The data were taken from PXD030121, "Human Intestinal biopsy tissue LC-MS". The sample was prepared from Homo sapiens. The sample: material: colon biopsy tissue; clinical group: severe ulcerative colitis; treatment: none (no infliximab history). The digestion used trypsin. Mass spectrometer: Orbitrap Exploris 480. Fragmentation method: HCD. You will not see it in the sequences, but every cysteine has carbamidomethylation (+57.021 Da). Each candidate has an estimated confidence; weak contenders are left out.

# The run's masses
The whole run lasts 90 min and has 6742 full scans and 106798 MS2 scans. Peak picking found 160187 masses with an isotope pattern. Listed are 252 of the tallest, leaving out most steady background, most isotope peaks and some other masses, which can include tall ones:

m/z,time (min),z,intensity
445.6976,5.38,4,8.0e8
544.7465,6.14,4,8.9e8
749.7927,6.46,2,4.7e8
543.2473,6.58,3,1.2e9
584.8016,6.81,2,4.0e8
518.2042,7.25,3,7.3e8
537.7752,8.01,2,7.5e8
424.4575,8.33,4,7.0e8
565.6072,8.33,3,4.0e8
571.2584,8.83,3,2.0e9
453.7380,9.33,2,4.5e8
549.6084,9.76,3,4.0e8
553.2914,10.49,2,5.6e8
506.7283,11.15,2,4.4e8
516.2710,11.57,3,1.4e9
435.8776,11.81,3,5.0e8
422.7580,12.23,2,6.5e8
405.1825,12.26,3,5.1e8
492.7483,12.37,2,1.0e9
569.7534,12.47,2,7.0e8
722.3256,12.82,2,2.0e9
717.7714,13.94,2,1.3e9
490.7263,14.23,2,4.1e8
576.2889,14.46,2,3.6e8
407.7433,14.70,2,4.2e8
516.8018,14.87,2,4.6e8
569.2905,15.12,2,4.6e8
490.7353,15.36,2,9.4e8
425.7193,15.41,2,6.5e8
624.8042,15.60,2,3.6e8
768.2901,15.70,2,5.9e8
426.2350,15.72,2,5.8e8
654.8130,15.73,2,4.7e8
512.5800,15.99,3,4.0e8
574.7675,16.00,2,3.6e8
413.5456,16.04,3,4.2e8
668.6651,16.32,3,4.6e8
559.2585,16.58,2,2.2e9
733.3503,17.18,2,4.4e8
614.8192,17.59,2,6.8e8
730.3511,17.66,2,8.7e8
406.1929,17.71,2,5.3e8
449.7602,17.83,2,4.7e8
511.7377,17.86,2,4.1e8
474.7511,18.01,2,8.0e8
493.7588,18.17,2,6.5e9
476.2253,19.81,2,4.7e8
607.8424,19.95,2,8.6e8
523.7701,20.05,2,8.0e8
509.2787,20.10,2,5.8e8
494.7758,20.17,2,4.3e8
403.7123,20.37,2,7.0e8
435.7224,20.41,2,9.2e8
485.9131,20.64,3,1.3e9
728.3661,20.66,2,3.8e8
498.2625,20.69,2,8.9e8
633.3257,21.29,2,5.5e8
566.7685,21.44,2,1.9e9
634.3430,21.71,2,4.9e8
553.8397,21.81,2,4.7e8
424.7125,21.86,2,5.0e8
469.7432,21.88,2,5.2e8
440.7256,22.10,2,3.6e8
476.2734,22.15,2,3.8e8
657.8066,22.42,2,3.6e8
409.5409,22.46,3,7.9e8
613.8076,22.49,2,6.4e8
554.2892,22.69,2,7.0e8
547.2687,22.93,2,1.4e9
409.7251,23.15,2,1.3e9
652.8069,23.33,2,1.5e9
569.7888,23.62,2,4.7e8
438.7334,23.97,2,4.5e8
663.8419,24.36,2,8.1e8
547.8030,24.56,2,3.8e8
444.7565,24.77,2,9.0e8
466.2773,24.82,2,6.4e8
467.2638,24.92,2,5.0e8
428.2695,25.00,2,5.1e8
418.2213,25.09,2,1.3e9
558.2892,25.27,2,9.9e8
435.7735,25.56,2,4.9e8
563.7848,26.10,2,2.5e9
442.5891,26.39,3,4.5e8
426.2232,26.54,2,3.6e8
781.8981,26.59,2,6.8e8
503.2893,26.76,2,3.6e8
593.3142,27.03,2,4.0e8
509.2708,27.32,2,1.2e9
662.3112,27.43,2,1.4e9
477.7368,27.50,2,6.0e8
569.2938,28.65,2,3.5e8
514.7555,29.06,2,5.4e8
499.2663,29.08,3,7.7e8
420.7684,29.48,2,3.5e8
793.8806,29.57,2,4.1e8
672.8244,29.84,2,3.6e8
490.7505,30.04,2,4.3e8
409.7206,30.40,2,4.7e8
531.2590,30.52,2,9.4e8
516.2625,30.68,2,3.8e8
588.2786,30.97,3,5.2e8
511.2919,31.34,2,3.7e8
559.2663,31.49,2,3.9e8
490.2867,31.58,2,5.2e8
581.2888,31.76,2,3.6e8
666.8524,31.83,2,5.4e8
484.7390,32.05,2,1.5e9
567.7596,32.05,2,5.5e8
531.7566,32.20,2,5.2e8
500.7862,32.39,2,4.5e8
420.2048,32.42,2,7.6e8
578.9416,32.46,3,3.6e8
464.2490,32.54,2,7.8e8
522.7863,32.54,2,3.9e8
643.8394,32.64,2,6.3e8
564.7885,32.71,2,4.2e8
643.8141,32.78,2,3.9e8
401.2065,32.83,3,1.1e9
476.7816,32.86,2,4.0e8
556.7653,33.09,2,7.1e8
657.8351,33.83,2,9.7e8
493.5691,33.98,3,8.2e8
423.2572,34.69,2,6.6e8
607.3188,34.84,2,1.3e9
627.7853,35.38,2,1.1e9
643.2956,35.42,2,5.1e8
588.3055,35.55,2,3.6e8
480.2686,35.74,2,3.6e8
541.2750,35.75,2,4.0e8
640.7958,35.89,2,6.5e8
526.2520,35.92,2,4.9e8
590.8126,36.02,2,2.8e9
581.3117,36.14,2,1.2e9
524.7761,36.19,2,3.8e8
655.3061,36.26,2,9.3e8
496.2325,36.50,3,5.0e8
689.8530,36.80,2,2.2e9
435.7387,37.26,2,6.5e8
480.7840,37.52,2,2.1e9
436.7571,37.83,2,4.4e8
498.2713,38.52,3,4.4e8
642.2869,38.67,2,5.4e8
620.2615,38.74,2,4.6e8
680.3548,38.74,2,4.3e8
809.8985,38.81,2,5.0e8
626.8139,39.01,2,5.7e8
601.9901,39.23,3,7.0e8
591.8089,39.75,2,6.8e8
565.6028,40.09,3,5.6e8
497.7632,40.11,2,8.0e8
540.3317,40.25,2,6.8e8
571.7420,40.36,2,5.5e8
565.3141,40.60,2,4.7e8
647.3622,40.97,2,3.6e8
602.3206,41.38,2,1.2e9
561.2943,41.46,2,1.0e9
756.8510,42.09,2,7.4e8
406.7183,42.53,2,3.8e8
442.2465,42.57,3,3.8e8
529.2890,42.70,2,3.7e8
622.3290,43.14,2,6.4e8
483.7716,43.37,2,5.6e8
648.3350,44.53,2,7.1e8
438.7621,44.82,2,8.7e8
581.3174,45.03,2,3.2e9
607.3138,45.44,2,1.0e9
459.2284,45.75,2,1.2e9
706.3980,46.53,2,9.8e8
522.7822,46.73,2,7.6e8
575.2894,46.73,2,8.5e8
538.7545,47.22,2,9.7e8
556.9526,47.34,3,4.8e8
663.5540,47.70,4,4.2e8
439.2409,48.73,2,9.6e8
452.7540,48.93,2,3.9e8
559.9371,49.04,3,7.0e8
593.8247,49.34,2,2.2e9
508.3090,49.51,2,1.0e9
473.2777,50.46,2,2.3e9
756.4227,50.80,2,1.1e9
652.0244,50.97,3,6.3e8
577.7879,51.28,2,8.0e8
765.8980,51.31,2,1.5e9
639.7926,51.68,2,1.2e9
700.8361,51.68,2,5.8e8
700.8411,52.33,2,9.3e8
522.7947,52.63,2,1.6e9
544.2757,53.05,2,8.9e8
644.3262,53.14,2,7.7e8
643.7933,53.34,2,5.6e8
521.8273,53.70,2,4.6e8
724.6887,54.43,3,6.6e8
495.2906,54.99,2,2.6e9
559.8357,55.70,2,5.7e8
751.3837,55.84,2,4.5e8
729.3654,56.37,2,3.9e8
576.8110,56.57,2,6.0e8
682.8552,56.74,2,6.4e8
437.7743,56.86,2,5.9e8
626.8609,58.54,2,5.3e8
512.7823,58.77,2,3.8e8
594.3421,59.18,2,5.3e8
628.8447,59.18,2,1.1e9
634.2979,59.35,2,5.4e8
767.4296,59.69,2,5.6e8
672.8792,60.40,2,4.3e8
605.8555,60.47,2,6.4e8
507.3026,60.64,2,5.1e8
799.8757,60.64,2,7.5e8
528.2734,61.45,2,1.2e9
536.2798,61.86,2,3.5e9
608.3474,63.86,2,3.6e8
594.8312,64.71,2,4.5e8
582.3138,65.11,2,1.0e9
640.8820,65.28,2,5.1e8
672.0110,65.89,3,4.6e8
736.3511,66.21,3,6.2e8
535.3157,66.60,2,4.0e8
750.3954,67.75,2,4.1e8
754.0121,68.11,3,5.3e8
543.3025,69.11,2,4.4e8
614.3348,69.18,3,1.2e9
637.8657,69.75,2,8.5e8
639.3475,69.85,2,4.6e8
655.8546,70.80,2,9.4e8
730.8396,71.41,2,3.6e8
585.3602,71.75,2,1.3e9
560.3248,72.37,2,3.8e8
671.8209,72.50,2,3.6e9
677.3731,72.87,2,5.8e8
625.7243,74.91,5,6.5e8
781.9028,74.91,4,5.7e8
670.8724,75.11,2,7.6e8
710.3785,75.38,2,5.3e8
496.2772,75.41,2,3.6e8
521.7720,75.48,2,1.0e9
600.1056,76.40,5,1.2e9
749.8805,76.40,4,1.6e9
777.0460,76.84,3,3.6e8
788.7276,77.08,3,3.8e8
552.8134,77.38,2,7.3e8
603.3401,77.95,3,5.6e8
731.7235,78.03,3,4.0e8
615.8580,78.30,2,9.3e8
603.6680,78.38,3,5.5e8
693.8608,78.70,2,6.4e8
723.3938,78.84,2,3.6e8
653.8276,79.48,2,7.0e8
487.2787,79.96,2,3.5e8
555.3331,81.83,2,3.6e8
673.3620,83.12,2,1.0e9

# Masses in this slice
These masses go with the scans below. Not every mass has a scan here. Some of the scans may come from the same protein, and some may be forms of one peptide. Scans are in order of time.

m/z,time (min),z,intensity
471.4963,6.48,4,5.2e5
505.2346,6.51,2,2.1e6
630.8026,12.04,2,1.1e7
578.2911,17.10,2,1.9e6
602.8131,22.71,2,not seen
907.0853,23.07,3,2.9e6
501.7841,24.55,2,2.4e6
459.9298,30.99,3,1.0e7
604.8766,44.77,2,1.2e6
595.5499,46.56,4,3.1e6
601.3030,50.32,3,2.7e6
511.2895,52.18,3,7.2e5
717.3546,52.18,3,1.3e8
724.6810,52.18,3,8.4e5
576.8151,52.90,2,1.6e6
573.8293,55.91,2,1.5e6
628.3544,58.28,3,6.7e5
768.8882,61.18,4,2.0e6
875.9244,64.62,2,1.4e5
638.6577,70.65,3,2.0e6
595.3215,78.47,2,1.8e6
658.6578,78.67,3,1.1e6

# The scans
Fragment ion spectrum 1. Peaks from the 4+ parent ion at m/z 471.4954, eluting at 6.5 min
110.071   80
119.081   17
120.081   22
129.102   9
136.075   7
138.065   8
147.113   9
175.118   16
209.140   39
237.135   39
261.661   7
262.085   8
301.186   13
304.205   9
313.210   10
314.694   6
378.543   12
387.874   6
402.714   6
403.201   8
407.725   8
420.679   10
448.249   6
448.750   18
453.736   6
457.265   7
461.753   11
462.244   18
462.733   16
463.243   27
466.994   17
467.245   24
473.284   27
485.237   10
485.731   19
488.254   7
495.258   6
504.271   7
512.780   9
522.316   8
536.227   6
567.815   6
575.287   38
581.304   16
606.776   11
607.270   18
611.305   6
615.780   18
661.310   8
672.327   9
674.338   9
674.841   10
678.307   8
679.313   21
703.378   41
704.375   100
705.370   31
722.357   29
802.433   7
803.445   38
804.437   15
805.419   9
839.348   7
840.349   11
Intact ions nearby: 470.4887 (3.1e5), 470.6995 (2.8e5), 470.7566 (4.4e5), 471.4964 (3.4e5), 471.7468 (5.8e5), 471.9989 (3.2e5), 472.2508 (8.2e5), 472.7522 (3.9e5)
Rank 1: RKPGTLQDQHFSQANR
P(correct): 99%
Source protein: Taperin (TPRN, Q4KMQ1)
Peak annotations: 175.118 = y1 | 488.254 = y4 | 575.287 = y5 | 722.357 = y6 | 615.780 = y10²⁺ | 672.327 = y11²⁺ | 448.750 = b8²⁺ | 512.780 = b9²⁺ | 581.304 = b10²⁺ | 387.874 = b10³⁺ | 485.237 = y8-H2O²⁺ | 485.731 = y8-NH3²⁺ | 606.776 = y10-H2O²⁺ | 607.270 = y10-NH3²⁺ | 522.316 = b5-H2O | 261.661 = b5-H2O²⁺ | 504.271 = b9-NH3²⁺ | 466.994 = precursor-H2O⁴⁺ | 467.245 = precursor-NH3⁴⁺ | 110.071 = immonium H | 120.081 = immonium F

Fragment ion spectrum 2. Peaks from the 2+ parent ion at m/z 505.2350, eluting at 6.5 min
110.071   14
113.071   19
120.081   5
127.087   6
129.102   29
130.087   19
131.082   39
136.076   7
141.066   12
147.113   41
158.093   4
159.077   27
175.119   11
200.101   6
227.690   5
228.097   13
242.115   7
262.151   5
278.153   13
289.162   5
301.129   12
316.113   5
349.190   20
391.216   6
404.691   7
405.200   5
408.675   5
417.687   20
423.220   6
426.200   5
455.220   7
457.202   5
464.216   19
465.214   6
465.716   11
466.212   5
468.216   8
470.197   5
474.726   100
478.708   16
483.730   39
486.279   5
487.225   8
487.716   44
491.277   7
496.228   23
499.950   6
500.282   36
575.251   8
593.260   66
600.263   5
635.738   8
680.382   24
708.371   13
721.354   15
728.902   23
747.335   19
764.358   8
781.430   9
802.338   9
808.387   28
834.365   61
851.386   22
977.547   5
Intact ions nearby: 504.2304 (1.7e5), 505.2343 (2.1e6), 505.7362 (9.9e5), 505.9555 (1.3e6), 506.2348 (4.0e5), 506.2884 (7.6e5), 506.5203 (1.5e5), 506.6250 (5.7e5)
Rank 1: GTSK(carb)EDAMK
P(correct): 90%
Source protein: Acyl-CoA-binding protein (DBI, P07108)
Peak annotations: 147.113 = y1 | 278.153 = y2 | 349.190 = y3 | 464.216 = y4 | 593.260 = y5 | 764.358 = y6 | 851.386 = y7 | 426.200 = y7²⁺ | 159.077 = b2 | 129.102 = y1-H2O | 130.087 = y1-NH3 | 575.251 = y5-H2O | 747.335 = y6-NH3 | 834.365 = y7-NH3 | 417.687 = y7-NH3²⁺ | 141.066 = b2-H2O | 228.097 = b3-H2O | 200.101 = b4-H2O²⁺ | 131.082 = a2 | 496.228 = precursor-H2O²⁺ | 316.113 = EDA internal

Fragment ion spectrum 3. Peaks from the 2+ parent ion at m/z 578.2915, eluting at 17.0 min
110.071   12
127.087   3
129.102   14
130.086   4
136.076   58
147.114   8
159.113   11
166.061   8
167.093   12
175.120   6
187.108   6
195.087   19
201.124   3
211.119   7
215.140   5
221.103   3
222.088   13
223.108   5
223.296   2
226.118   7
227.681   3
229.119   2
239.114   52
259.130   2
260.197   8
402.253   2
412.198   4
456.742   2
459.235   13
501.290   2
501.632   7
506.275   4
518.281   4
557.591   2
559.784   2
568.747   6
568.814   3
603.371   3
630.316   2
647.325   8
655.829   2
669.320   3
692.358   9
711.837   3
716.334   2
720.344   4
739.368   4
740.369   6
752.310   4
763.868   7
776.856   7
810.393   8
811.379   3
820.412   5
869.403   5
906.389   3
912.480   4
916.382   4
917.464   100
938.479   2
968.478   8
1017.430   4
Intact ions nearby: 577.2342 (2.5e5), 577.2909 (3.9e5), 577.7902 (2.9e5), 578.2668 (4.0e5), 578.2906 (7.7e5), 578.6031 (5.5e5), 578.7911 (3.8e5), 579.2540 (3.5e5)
Rank 1: THPQWYPAR
P(correct): 95%
Source protein: Very-long-chain enoyl-CoA reductase (TECR, Q9NZ01)
Peak annotations: 175.120 = y1 | 506.275 = y4 | 692.358 = y5 | 820.412 = y6 | 917.464 = y7 | 459.235 = y7²⁺ | 239.114 = b2 | 221.103 = b2-H2O | 211.119 = a2 | 226.118 = PQ internal | 412.198 = PQW internal | 110.071 = immonium H | 136.076 = immonium Y

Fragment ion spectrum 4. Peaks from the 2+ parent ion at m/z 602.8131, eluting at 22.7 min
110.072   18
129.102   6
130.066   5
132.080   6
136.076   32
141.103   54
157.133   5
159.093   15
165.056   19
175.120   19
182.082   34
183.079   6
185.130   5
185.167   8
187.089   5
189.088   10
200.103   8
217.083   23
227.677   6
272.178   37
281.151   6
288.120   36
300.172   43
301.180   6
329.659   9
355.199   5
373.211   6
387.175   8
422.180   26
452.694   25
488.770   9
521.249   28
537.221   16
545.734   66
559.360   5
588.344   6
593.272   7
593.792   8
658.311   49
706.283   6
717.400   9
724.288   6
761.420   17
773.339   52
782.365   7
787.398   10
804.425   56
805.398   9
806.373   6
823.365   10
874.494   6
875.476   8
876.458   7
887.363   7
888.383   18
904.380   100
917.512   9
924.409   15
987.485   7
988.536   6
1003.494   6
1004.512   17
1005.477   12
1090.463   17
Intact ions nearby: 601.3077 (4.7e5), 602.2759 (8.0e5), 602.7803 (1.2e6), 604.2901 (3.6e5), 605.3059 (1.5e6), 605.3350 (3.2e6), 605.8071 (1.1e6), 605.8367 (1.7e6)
Rank 1: TDAISEEK(carb)LR
P(correct): 90%
Source protein: Small COPII coat GTPase SAR1A (SAR1A, Q9NR31)
Peak annotations: 175.120 = y1 | 588.344 = y4 | 717.400 = y5 | 804.425 = y6 | 917.512 = y7 | 988.536 = y8 | 217.083 = b2 | 288.120 = b3 | 787.398 = y6-NH3 | 189.088 = a2

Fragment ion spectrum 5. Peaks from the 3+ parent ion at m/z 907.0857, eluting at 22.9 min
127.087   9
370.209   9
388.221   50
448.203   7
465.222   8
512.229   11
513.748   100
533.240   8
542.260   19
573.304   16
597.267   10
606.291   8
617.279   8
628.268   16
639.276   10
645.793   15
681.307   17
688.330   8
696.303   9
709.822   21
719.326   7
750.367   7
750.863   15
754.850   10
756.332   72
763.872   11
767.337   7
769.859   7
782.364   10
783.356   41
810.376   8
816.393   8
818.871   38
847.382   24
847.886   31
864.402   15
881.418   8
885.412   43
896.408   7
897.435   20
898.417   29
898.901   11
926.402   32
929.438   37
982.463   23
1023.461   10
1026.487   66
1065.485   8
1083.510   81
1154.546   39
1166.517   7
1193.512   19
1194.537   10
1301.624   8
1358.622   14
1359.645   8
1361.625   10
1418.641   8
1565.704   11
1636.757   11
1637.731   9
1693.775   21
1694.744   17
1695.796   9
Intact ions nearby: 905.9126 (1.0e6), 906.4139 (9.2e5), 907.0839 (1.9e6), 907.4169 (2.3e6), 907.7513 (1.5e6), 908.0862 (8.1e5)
Rank 1: none found

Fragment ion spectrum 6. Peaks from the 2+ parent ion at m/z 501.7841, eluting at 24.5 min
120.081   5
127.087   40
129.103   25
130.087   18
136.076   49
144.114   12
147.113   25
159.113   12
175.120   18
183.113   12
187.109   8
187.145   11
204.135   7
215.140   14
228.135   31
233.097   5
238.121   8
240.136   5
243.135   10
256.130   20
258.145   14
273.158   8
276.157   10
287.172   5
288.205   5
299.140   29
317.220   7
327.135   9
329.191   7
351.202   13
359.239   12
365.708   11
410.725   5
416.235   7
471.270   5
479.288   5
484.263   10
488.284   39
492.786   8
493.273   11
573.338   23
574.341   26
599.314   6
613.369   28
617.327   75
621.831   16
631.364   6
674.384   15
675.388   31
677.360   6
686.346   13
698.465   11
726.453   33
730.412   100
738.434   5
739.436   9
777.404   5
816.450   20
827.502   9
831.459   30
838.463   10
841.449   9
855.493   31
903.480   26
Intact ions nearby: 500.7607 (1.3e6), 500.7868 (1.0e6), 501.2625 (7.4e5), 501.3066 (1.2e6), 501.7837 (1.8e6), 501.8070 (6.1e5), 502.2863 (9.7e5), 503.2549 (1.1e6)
Rank 1: K(carb)TLEEAIR
P(correct): 80%
Next best: (carb)-KTLEEAIR (confidence 5%)
Source protein: Annexin A11 (ANXA11, P50995)
Peak annotations (top candidate): 175.120 = y1 | 288.205 = y2 | 359.239 = y3 | 488.284 = y4 | 617.327 = y5 | 730.412 = y6 | 365.708 = y6²⁺ | 831.459 = y7 | 416.235 = y7²⁺ | 273.158 = b2 | 258.145 = b4²⁺ | 599.314 = y5-H2O | 256.130 = b2-NH3 | 144.114 = a1 | 492.786 = precursor-H2O²⁺ | 493.273 = precursor-NH3²⁺

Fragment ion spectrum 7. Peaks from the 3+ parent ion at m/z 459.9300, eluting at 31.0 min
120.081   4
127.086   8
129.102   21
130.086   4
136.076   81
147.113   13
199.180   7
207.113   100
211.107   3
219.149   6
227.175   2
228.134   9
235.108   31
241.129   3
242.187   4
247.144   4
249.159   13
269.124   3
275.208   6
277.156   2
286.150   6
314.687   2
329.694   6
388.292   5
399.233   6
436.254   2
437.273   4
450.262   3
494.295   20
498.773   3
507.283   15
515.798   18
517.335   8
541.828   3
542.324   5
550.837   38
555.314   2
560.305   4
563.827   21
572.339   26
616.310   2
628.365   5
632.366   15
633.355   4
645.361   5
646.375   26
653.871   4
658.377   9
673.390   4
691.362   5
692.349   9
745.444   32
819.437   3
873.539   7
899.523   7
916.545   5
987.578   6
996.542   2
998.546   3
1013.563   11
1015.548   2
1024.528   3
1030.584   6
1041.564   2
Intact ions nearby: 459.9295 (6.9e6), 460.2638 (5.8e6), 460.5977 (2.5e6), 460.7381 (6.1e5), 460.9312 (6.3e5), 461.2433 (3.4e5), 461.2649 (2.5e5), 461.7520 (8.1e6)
Rank 1: AYINK(carb)VEELKK
P(correct): 80%
Next best: something unlisted (confidence 20%)
Source protein: Acyl-CoA-binding protein (DBI, P07108), if the peptide is right
Peak annotations: 147.113 = y1 | 275.208 = y2 | 388.292 = y3 | 517.335 = y4 | 646.375 = y5 | 745.444 = y6 | 916.545 = y7 | 1030.584 = y8 | 515.798 = y8²⁺ | 572.339 = y9²⁺ | 653.871 = y10²⁺ | 235.108 = b2 | 129.102 = y1-H2O | 130.086 = y1-NH3 | 628.365 = y5-H2O | 314.687 = y5-H2O²⁺ | 899.523 = y7-NH3 | 450.262 = y7-NH3²⁺ | 1013.563 = y8-NH3 | 507.283 = y8-NH3²⁺ | 563.827 = y9-NH3²⁺ | 645.361 = y10-NH3²⁺ | 616.310 = b5-NH3 | 207.113 = a2 | 228.134 = IN internal | 242.187 = LK internal | 249.159 = YI-CO internal | 277.156 = YI internal | 286.150 = NK(carb) internal | 399.233 = INK(carb) internal | 136.076 = immonium Y

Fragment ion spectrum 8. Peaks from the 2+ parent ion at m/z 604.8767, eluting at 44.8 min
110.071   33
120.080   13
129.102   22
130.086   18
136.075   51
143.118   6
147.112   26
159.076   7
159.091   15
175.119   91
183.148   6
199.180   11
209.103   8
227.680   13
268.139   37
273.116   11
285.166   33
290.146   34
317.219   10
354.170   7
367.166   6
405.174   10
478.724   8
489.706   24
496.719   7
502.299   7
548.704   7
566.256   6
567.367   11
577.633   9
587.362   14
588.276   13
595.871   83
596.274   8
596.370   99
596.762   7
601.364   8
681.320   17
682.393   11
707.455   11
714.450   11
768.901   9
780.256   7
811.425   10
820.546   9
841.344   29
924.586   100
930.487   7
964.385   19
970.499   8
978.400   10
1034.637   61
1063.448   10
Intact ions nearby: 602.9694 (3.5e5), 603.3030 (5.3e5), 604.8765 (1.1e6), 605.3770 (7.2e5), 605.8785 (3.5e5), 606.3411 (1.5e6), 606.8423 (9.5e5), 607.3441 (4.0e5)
Rank 1: QRPLLVLVDR
P(correct): 99%
Source protein: Sec1 family domain-containing protein 1 (SCFD1, Q8WVM8)
Peak annotations: 175.119 = y1 | 290.146 = y2 | 502.299 = y4 | 601.364 = y5 | 714.450 = y6 | 924.586 = y8 | 285.166 = b2 | 707.455 = b6 | 820.546 = b7 | 1034.637 = b9 | 273.116 = y2-NH3 | 268.139 = b2-NH3 | 595.871 = precursor-H2O²⁺ | 596.370 = precursor-H2O²⁺ 13C

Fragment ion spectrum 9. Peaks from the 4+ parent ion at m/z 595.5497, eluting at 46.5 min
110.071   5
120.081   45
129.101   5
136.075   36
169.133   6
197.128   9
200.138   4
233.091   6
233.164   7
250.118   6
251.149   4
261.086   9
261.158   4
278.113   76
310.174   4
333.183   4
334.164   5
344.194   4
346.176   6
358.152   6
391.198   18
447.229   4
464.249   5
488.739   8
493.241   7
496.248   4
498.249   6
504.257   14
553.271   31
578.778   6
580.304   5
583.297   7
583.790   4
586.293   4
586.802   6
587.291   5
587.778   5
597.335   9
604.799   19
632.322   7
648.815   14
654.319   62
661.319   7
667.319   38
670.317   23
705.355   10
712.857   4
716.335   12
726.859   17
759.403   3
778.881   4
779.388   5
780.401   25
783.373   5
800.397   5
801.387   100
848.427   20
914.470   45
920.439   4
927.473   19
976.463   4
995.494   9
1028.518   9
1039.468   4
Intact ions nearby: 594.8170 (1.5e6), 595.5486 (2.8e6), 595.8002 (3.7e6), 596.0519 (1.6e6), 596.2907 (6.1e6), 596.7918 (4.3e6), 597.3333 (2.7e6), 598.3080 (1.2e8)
Rank 1: HLK(carb)TKPSDEEMLFIYGHYK
P(correct): 50%
Next best: HLKTK(carb)PSDEEMLFIYGHYK (confidence 30%); something unlisted (confidence 20%)
Source protein: Acyl-CoA-binding protein (DBI, P07108), if the peptide is right
Peak annotations (top candidate): 310.174 = y2 | 447.229 = y3 | 504.257 = y4 | 667.319 = y5 | 334.164 = y5²⁺ | 780.401 = y6 | 927.473 = y7 | 464.249 = y7²⁺ | 586.293 = y9²⁺ | 391.198 = y9³⁺ | 251.149 = b2 | 604.799 = b10²⁺ | 670.317 = b11²⁺ | 726.859 = b12²⁺ | 800.397 = b13²⁺ | 129.101 = y1-H2O | 920.439 = y15-NH3²⁺ | 661.319 = b11-H2O²⁺ | 848.427 = b14-NH3²⁺ | 358.152 = YGH internal | 110.071 = immonium H | 120.081 = immonium F | 136.075 = immonium Y

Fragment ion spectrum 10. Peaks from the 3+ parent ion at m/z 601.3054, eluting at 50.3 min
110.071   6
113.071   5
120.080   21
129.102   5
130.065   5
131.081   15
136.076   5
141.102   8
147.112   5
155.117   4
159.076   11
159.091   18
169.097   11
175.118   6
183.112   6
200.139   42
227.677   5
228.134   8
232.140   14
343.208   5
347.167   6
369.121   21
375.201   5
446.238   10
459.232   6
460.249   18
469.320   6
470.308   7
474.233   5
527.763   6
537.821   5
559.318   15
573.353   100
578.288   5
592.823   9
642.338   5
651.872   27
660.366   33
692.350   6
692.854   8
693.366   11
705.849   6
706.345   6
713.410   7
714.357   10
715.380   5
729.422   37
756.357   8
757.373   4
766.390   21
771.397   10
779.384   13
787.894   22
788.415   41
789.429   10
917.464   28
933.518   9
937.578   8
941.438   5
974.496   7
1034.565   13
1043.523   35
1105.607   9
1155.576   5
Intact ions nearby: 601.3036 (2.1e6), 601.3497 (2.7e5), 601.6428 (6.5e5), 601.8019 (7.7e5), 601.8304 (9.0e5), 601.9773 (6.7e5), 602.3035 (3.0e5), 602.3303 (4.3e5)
Relative to scan 3, the neutral mass is about 646.33 Da heavier. Shared peaks include that scan's y1, y5, y7 and y7²⁺.
Rank 1: NLFTK(carb)THPQWYPAR
P(correct): 70%
Next best: something unlisted (confidence 30%)
Source protein: Very-long-chain enoyl-CoA reductase (TECR, Q9NZ01), if the peptide is right
Peak annotations: 175.118 = y1 | 343.208 = y3 | 692.350 = y5 | 917.464 = y7 | 459.232 = y7²⁺ | 527.763 = y8²⁺ | 1155.576 = y9 | 578.288 = y9²⁺ | 714.357 = y11²⁺ | 787.894 = y12²⁺ | 228.134 = b2 | 375.201 = b3 | 705.849 = y11-NH3²⁺ | 779.384 = y12-NH3²⁺ | 200.139 = a2 | 110.071 = immonium H | 120.080 = immonium F | 136.076 = immonium Y | 159.091 = immonium W | 706.345 = y11-NH3²⁺ 13C

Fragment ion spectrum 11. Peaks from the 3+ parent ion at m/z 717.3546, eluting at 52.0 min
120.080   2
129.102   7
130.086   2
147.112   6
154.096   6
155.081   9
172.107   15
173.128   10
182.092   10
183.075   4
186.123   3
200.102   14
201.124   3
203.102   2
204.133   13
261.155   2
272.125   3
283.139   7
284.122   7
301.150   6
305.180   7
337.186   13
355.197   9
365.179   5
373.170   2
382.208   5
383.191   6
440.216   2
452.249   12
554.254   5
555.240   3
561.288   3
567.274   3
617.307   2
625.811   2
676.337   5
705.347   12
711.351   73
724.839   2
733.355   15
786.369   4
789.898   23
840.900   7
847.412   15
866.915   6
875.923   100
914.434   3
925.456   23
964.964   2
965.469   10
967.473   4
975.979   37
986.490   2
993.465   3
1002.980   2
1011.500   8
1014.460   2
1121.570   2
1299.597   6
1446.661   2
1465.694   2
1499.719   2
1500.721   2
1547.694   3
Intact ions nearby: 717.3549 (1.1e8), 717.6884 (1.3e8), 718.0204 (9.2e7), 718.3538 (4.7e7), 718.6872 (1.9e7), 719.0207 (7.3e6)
Rank 1: QATVGDINTERPGMLDFTGK
P(correct): 99%
Source protein: Acyl-CoA-binding protein (DBI, P07108)
Peak annotations: 147.112 = y1 | 204.133 = y2 | 305.180 = y3 | 452.249 = y4 | 567.274 = y5 | 965.469 = y9 | 1121.570 = y10 | 561.288 = y10²⁺ | 625.811 = y11²⁺ | 676.337 = y12²⁺ | 1465.694 = y13 | 733.355 = y13²⁺ | 789.898 = y14²⁺ | 847.412 = y15²⁺ | 875.923 = y16²⁺ | 925.456 = y17²⁺ | 617.307 = y17³⁺ | 975.979 = y18²⁺ | 1011.500 = y19²⁺ | 200.102 = b2 | 301.150 = b3 | 129.102 = y1-H2O | 130.086 = y1-NH3 | 186.123 = y2-H2O | 724.839 = y13-NH3²⁺ | 866.915 = y16-H2O²⁺ | 967.473 = y18-NH3²⁺ | 1002.980 = y19-NH3²⁺ | 182.092 = b2-H2O | 183.075 = b2-NH3 | 283.139 = b3-H2O | 284.122 = b3-NH3 | 382.208 = b4-H2O | 383.191 = b4-NH3 | 440.216 = b5-NH3 | 554.254 = b6-H2O | 555.240 = b6-NH3 | 840.900 = b16-H2O²⁺ | 914.434 = b17-H2O²⁺ | 964.964 = b18-H2O²⁺ | 993.465 = b19-H2O²⁺ | 172.107 = a2 | 711.351 = precursor-H2O³⁺ | 155.081 = PG internal | 173.128 = TV-CO internal | 201.124 = TV internal | 272.125 = VGD internal | 373.170 = TVGD internal | 120.080 = immonium F

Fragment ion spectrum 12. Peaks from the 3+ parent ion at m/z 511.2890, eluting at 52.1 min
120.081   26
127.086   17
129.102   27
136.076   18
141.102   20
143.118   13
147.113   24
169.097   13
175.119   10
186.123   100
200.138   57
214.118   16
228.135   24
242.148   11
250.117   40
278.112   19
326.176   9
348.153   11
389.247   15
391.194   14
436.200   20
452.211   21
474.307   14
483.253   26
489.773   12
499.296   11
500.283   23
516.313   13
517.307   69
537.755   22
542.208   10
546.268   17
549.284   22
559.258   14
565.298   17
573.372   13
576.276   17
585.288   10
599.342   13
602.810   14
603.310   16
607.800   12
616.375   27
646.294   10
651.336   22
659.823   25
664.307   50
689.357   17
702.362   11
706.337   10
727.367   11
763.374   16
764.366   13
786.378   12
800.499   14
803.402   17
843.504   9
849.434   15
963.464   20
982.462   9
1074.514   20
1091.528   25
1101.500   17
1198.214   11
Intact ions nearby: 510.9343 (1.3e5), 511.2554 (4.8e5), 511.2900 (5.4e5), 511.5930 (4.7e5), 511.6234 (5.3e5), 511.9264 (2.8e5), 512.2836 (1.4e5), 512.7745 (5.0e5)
Rank 1: NYIQGINLVQAK(carb)K
P(correct): 90%
Source protein: Large ribosomal subunit protein bL12m (MRPL12, P52815)
Peak annotations: 147.113 = y1 | 389.247 = y3 | 517.307 = y4 | 616.375 = y5 | 843.504 = y7 | 278.112 = b2 | 391.194 = b3 | 576.276 = b5 | 689.357 = b6 | 803.402 = b7 | 129.102 = y1-H2O | 499.296 = y4-H2O | 500.283 = y4-NH3 | 599.342 = y5-NH3 | 786.378 = b7-NH3 | 250.117 = a2 | 136.076 = immonium Y

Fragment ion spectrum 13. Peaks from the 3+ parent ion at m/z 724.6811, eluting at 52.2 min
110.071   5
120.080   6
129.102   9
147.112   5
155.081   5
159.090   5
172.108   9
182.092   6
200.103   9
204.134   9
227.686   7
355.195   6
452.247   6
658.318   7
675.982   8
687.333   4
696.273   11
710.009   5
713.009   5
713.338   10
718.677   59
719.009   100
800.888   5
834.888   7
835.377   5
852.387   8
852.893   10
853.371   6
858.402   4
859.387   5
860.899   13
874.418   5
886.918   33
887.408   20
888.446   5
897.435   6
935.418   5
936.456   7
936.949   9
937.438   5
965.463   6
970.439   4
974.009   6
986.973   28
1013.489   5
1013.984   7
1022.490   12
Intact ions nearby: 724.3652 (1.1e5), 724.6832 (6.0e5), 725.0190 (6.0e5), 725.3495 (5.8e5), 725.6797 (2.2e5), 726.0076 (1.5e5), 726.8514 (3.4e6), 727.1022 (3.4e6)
Against scan 11, the neutral mass is about 21.98 Da heavier. Recurring here: that scan's b2, y1, y2, y4 and y9. Moved by the same mass, divided by the ion's charge: scan 11's y12²⁺ to 687.333, y14²⁺ to 800.888, y15²⁺ to 858.402, y16²⁺ to 886.918, y17²⁺ to 936.456.
Rank 1: QATVGDINTERPGMLDFTGK with a sodium ion in place of a proton (+21.982 Da) (unlocalised)
P(correct): 90%
Source protein: Acyl-CoA-binding protein (DBI, P07108)
Peak annotations: 147.112 = y1 | 204.134 = y2 | 452.247 = y4 | 965.463 = y9 | 687.333 = y12²⁺ | 800.888 = y14²⁺ | 858.402 = y15²⁺ | 886.918 = y16²⁺ | 936.456 = y17²⁺ | 986.973 = y18²⁺ | 658.318 = y18³⁺ | 1022.490 = y19²⁺ | 200.103 = b2 | 860.899 = b16²⁺ | 129.102 = y1-H2O | 1013.984 = y19-NH3²⁺ | 182.092 = b2-H2O | 852.387 = b16-NH3²⁺ | 172.108 = a2 | 718.677 = precursor-H2O³⁺ | 719.009 = precursor-NH3³⁺ | 155.081 = PG internal | 120.080 = immonium F | 852.893 = b16-NH3²⁺ 13C

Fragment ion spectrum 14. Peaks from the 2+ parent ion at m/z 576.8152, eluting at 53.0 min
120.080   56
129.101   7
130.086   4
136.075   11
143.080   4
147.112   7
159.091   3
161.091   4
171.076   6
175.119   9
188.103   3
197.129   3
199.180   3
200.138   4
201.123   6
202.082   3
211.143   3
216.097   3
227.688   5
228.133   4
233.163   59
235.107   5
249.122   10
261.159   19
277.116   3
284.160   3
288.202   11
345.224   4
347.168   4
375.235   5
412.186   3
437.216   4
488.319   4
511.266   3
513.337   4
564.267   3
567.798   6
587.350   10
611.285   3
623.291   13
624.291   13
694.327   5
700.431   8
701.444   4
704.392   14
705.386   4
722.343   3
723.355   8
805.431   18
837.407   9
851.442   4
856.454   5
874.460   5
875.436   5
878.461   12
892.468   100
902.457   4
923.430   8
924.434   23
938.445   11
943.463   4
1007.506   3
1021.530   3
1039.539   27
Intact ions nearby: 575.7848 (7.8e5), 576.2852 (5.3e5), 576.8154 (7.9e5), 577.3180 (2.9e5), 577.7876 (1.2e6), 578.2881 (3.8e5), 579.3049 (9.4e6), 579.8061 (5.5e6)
Rank 1: IFSTESLLSR
P(correct): 98%
Source protein: Lymphocyte transmembrane adapter 1 (LAX1, Q8IWV1)
Peak annotations: 175.119 = y1 | 375.235 = y3 | 488.319 = y4 | 704.392 = y6 | 805.431 = y7 | 892.468 = y8 | 1039.539 = y9 | 261.159 = b2 | 874.460 = y8-H2O | 875.436 = y8-NH3 | 1021.530 = y9-H2O | 511.266 = y9-H2O²⁺ | 233.163 = a2 | 201.123 = SL internal | 235.107 = FS internal | 120.080 = immonium F
Looks chimeric with: GGISNVWFDR, 2+, precursor 575.78. Ions: 228.133 = b3 | 437.216 = y3 | 623.291 = y4 | 923.430 = y7

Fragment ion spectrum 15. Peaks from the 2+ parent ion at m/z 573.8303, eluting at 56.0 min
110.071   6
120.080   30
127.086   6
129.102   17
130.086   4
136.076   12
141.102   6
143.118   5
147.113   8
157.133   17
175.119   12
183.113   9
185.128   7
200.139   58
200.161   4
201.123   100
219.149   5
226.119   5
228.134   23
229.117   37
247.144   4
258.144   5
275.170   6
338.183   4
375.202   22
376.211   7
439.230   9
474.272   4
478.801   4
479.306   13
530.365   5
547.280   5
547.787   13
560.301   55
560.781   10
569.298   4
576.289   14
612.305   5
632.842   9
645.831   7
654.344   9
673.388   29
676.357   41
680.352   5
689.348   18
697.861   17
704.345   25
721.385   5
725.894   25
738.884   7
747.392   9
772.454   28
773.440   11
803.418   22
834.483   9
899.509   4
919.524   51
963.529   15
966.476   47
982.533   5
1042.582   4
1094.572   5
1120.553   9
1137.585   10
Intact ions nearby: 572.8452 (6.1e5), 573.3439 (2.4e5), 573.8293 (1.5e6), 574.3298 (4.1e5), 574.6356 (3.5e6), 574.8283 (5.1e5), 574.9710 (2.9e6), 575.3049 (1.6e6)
Rank 1: NLFVLPSTQK
P(correct): 99%
Source protein: Lymphocyte transmembrane adapter 1 (LAX1, Q8IWV1)
Peak annotations: 147.113 = y1 | 275.170 = y2 | 560.301 = y5 | 673.388 = y6 | 772.454 = y7 | 919.524 = y8 | 228.134 = b2 | 375.202 = b3 | 474.272 = b4 | 129.102 = y1-H2O | 130.086 = y1-NH3 | 258.144 = y2-NH3 | 982.533 = b9-H2O | 200.139 = a2 | 120.080 = immonium F

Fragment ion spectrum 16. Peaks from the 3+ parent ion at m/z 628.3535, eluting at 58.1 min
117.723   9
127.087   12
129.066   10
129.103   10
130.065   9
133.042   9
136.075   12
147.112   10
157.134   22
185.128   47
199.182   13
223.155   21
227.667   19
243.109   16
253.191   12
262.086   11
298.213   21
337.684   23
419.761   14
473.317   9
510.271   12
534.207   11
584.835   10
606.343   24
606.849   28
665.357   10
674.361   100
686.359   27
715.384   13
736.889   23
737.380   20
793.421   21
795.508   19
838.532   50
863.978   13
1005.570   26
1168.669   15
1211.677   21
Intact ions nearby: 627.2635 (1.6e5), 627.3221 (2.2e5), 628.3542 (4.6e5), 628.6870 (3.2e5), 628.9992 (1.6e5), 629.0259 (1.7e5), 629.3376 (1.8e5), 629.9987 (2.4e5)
Rank 1: IAILTCPFEPPK(carb)PKTK
P(correct): 70%
Next best: IAILTCPFEPPKPK(carb)TK (confidence 5%); something unlisted (confidence 25%)
Source protein: T-complex protein 1 subunit epsilon (CCT5, P48643), if the peptide is right
Peak annotations (top candidate): 147.112 = y1 | 419.761 = y7²⁺ | 1211.677 = y10 | 606.343 = y10²⁺ | 686.359 = y11²⁺ | 736.889 = y12²⁺ | 793.421 = y13²⁺ | 185.128 = b2 | 298.213 = b3 | 129.103 = y1-H2O | 157.134 = a2 | 133.042 = immonium C(cam) | 606.849 = y10²⁺ 13C

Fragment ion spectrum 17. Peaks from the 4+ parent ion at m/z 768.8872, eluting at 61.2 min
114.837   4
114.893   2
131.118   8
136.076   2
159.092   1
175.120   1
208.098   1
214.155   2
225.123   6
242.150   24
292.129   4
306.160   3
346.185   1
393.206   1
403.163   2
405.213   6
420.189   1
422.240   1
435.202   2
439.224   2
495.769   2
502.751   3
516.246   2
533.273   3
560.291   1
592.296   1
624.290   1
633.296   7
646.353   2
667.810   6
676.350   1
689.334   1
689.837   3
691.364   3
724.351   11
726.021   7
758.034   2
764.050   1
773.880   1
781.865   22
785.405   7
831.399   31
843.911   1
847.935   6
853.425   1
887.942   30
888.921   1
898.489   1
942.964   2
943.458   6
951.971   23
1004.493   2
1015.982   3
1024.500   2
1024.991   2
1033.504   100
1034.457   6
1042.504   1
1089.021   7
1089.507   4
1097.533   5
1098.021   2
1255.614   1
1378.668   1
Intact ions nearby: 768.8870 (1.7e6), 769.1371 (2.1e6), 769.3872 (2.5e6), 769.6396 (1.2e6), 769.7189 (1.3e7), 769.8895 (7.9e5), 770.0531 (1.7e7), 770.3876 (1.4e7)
Rank 1: NRPSHVWLCDLPAASLNDQLPQHTFR
P(correct): 99%
Source protein: Geranylgeranyl transferase type-2 subunit alpha (RABGGTA, Q92696)
Peak annotations: 175.120 = y1 | 560.291 = y4 | 785.405 = y6 | 393.206 = y6²⁺ | 898.489 = y7 | 1255.614 = y10 | 533.273 = y14³⁺ | 847.935 = y15²⁺ | 592.296 = b5 | 691.364 = b6 | 346.185 = b6²⁺ | 439.224 = b7²⁺ | 495.769 = b8²⁺ | 633.296 = b10²⁺ | 1378.668 = b11 | 689.837 = b11²⁺ | 773.880 = b13²⁺ | 624.290 = b10-H2O²⁺ | 843.911 = b15-H2O²⁺ | 159.092 = immonium W

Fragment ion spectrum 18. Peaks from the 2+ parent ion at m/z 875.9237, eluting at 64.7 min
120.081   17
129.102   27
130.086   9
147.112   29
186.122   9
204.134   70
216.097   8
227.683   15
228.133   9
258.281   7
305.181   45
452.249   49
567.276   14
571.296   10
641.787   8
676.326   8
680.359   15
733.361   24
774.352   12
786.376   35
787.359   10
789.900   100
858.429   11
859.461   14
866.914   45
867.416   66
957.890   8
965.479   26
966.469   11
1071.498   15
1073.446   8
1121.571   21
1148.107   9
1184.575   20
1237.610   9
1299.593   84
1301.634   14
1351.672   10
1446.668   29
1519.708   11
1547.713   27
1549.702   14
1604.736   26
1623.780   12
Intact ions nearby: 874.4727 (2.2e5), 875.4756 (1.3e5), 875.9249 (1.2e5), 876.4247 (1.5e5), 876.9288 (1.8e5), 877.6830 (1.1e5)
Against scan 11, the neutral mass is about 399.21 Da lighter. Shared peaks include that scan's y3, y4, y5, y9, y10, y12²⁺, y13²⁺ and y14²⁺.
Rank 1: GDINTERPGMLDFTGK
P(correct): 99%
Source protein: Acyl-CoA-binding protein (DBI, P07108)
Peak annotations: 147.112 = y1 | 204.134 = y2 | 305.181 = y3 | 452.249 = y4 | 567.276 = y5 | 680.359 = y6 | 965.479 = y9 | 1121.571 = y10 | 1351.672 = y12 | 676.326 = y12²⁺ | 733.361 = y13²⁺ | 789.900 = y14²⁺ | 786.376 = b7 | 1071.498 = b10 | 1184.575 = b11 | 1299.593 = b12 | 1446.668 = b13 | 1547.713 = b14 | 774.352 = b14²⁺ | 1604.736 = b15 | 129.102 = y1-H2O | 130.086 = y1-NH3 | 186.122 = y2-H2O | 641.787 = b12-NH3²⁺ | 866.914 = precursor-H2O²⁺ | 867.416 = precursor-NH3²⁺ | 216.097 = NT internal | 228.133 = IN internal | 120.081 = immonium F

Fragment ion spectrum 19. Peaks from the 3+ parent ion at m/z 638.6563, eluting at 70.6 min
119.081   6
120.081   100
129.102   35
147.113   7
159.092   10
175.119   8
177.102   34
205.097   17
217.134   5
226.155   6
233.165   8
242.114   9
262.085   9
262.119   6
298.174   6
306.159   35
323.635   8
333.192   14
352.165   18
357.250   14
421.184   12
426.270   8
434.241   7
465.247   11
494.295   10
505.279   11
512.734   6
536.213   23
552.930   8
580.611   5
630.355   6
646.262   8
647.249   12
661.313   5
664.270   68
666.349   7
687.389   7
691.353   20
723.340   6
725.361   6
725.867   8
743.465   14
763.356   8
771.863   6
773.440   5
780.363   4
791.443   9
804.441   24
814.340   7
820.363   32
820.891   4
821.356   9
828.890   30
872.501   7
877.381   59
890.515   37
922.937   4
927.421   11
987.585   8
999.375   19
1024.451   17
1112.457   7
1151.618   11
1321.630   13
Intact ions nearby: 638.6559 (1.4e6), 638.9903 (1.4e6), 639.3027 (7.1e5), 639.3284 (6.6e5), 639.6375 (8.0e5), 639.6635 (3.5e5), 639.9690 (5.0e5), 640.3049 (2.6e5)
Rank 1: GFFIKPTVFGGVQDDMR
P(correct): 99%
Source protein: Aldehyde dehydrogenase X, mitochondrial (ALDH1B1, P30837)
Peak annotations: 175.119 = y1 | 306.159 = y2 | 421.184 = y3 | 536.213 = y4 | 664.270 = y5 | 820.363 = y7 | 877.381 = y8 | 1024.451 = y9 | 512.734 = y9²⁺ | 1321.630 = y12 | 661.313 = y12²⁺ | 725.361 = y13²⁺ | 205.097 = b2 | 352.165 = b3 | 465.247 = b4 | 791.443 = b7 | 890.515 = b8 | 1151.618 = b11 | 646.262 = y5-H2O | 647.249 = y5-NH3 | 323.635 = y5-H2O²⁺ | 773.440 = b7-H2O | 872.501 = b8-H2O | 177.102 = a2 | 226.155 = KP internal | 262.119 = FGG internal | 298.174 = PTV internal | 426.270 = KPTV internal | 120.081 = immonium F | 725.867 = y13²⁺ 13C
Looks chimeric with: TCPKPDDLPFSTVVPLK, 3+, precursor 638.67. Ions: 147.113 = y1 | 262.085 = b2 | 357.250 = y3 | 743.465 = y7 | 814.340 = b7 | 927.421 = b8 | 987.585 = y9

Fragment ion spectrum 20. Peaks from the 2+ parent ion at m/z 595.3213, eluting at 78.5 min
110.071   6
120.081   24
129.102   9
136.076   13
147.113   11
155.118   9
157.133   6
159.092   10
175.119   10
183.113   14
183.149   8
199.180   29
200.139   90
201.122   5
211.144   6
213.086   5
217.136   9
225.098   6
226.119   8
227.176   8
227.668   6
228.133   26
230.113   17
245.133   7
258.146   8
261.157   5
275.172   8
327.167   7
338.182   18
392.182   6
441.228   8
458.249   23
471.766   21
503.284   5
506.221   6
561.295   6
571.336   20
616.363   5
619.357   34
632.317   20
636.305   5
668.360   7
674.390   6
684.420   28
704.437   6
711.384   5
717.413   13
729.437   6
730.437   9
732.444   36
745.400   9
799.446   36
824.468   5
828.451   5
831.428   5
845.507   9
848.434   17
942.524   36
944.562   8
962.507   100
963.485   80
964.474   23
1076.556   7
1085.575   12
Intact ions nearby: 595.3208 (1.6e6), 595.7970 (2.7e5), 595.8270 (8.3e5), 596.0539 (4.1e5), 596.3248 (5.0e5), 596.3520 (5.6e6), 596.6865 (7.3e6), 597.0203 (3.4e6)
Rank 1: NIYDILPWR
P(correct): 99%
Source protein: Lymphocyte transmembrane adapter 1 (LAX1, Q8IWV1)
Peak annotations: 175.119 = y1 | 458.249 = y3 | 571.336 = y4 | 684.420 = y5 | 799.446 = y6 | 962.507 = y7 | 228.133 = b2 | 506.221 = b4 | 441.228 = y3-NH3 | 200.139 = a2 | 392.182 = IYD internal | 136.076 = immonium Y | 159.092 = immonium W

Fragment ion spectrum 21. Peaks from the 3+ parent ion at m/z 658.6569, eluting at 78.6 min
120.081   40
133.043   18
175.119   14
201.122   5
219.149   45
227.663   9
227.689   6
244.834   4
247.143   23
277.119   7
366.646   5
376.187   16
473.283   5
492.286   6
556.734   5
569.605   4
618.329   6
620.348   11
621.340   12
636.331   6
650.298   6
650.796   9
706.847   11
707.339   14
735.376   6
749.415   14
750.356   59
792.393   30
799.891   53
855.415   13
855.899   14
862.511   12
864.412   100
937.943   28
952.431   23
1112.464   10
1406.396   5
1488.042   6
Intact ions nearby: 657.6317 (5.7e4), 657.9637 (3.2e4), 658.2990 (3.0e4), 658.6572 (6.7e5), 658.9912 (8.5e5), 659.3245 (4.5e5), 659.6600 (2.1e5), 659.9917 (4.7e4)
Rank 1: GPGPVDLLLCCGDFQAVR
P(correct): 99%
Source protein: Lariat debranching enzyme (DBR1, Q9UK59)
Peak annotations: 175.119 = y1 | 473.283 = y4 | 620.348 = y5 | 735.376 = y6 | 792.393 = y7 | 952.431 = y8 | 1112.464 = y9 | 556.734 = y9²⁺ | 636.331 = b7 | 749.415 = b8 | 862.511 = b9 | 618.329 = b7-H2O | 120.081 = immonium F | 133.043 = immonium C(cam)

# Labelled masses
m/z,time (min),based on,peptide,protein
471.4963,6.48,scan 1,RKPGTLQDQHFSQANR,TPRN
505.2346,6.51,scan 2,GTSK(carb)EDAMK,DBI
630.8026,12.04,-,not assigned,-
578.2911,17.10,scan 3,THPQWYPAR,TECR
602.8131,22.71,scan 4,TDAISEEK(carb)LR,SAR1A
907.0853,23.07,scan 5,not assigned,-
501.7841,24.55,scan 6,K(carb)TLEEAIR (site uncertain),ANXA11
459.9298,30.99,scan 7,AYINK(carb)VEELKK (uncertain),"DBI, if the peptide is right"
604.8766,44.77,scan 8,QRPLLVLVDR,SCFD1
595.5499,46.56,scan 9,HLK(carb)TKPSDEEMLFIYGHYK (uncertain),"DBI, if the peptide is right"
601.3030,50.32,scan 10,NLFTK(carb)THPQWYPAR (uncertain),"TECR, if the peptide is right"
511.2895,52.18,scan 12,NYIQGINLVQAK(carb)K,MRPL12
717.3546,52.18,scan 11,QATVGDINTERPGMLDFTGK,DBI
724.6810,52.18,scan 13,"QATVGDINTERPGMLDFTGK and a sodium ion in place of a proton (+21.982 Da), position not fixed by the fragments",DBI
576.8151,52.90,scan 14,IFSTESLLSR,LAX1
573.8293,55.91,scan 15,NLFVLPSTQK,LAX1
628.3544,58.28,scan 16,IAILTCPFEPPK(carb)PKTK (uncertain),"CCT5, if the peptide is right"
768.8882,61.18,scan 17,NRPSHVWLCDLPAASLNDQLPQHTFR,RABGGTA
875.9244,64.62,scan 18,GDINTERPGMLDFTGK,DBI
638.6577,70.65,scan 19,GFFIKPTVFGGVQDDMR,ALDH1B1
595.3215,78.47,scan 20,NIYDILPWR,LAX1
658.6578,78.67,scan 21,GPGPVDLLLCCGDFQAVR,DBR1

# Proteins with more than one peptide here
- Scans 2, 11, 13 and 18: 3 peptides of Acyl-CoA-binding protein (DBI, P07108). These scans cover residues 34-53 and 64-72 of its 87 residues. Scans 7 and 9 may belong here too.
- Scans 14, 15 and 20: 3 peptides of Lymphocyte transmembrane adapter 1 (LAX1, Q8IWV1). These scans cover residues 91-99, 113-122 and 215-224 of its 398 residues.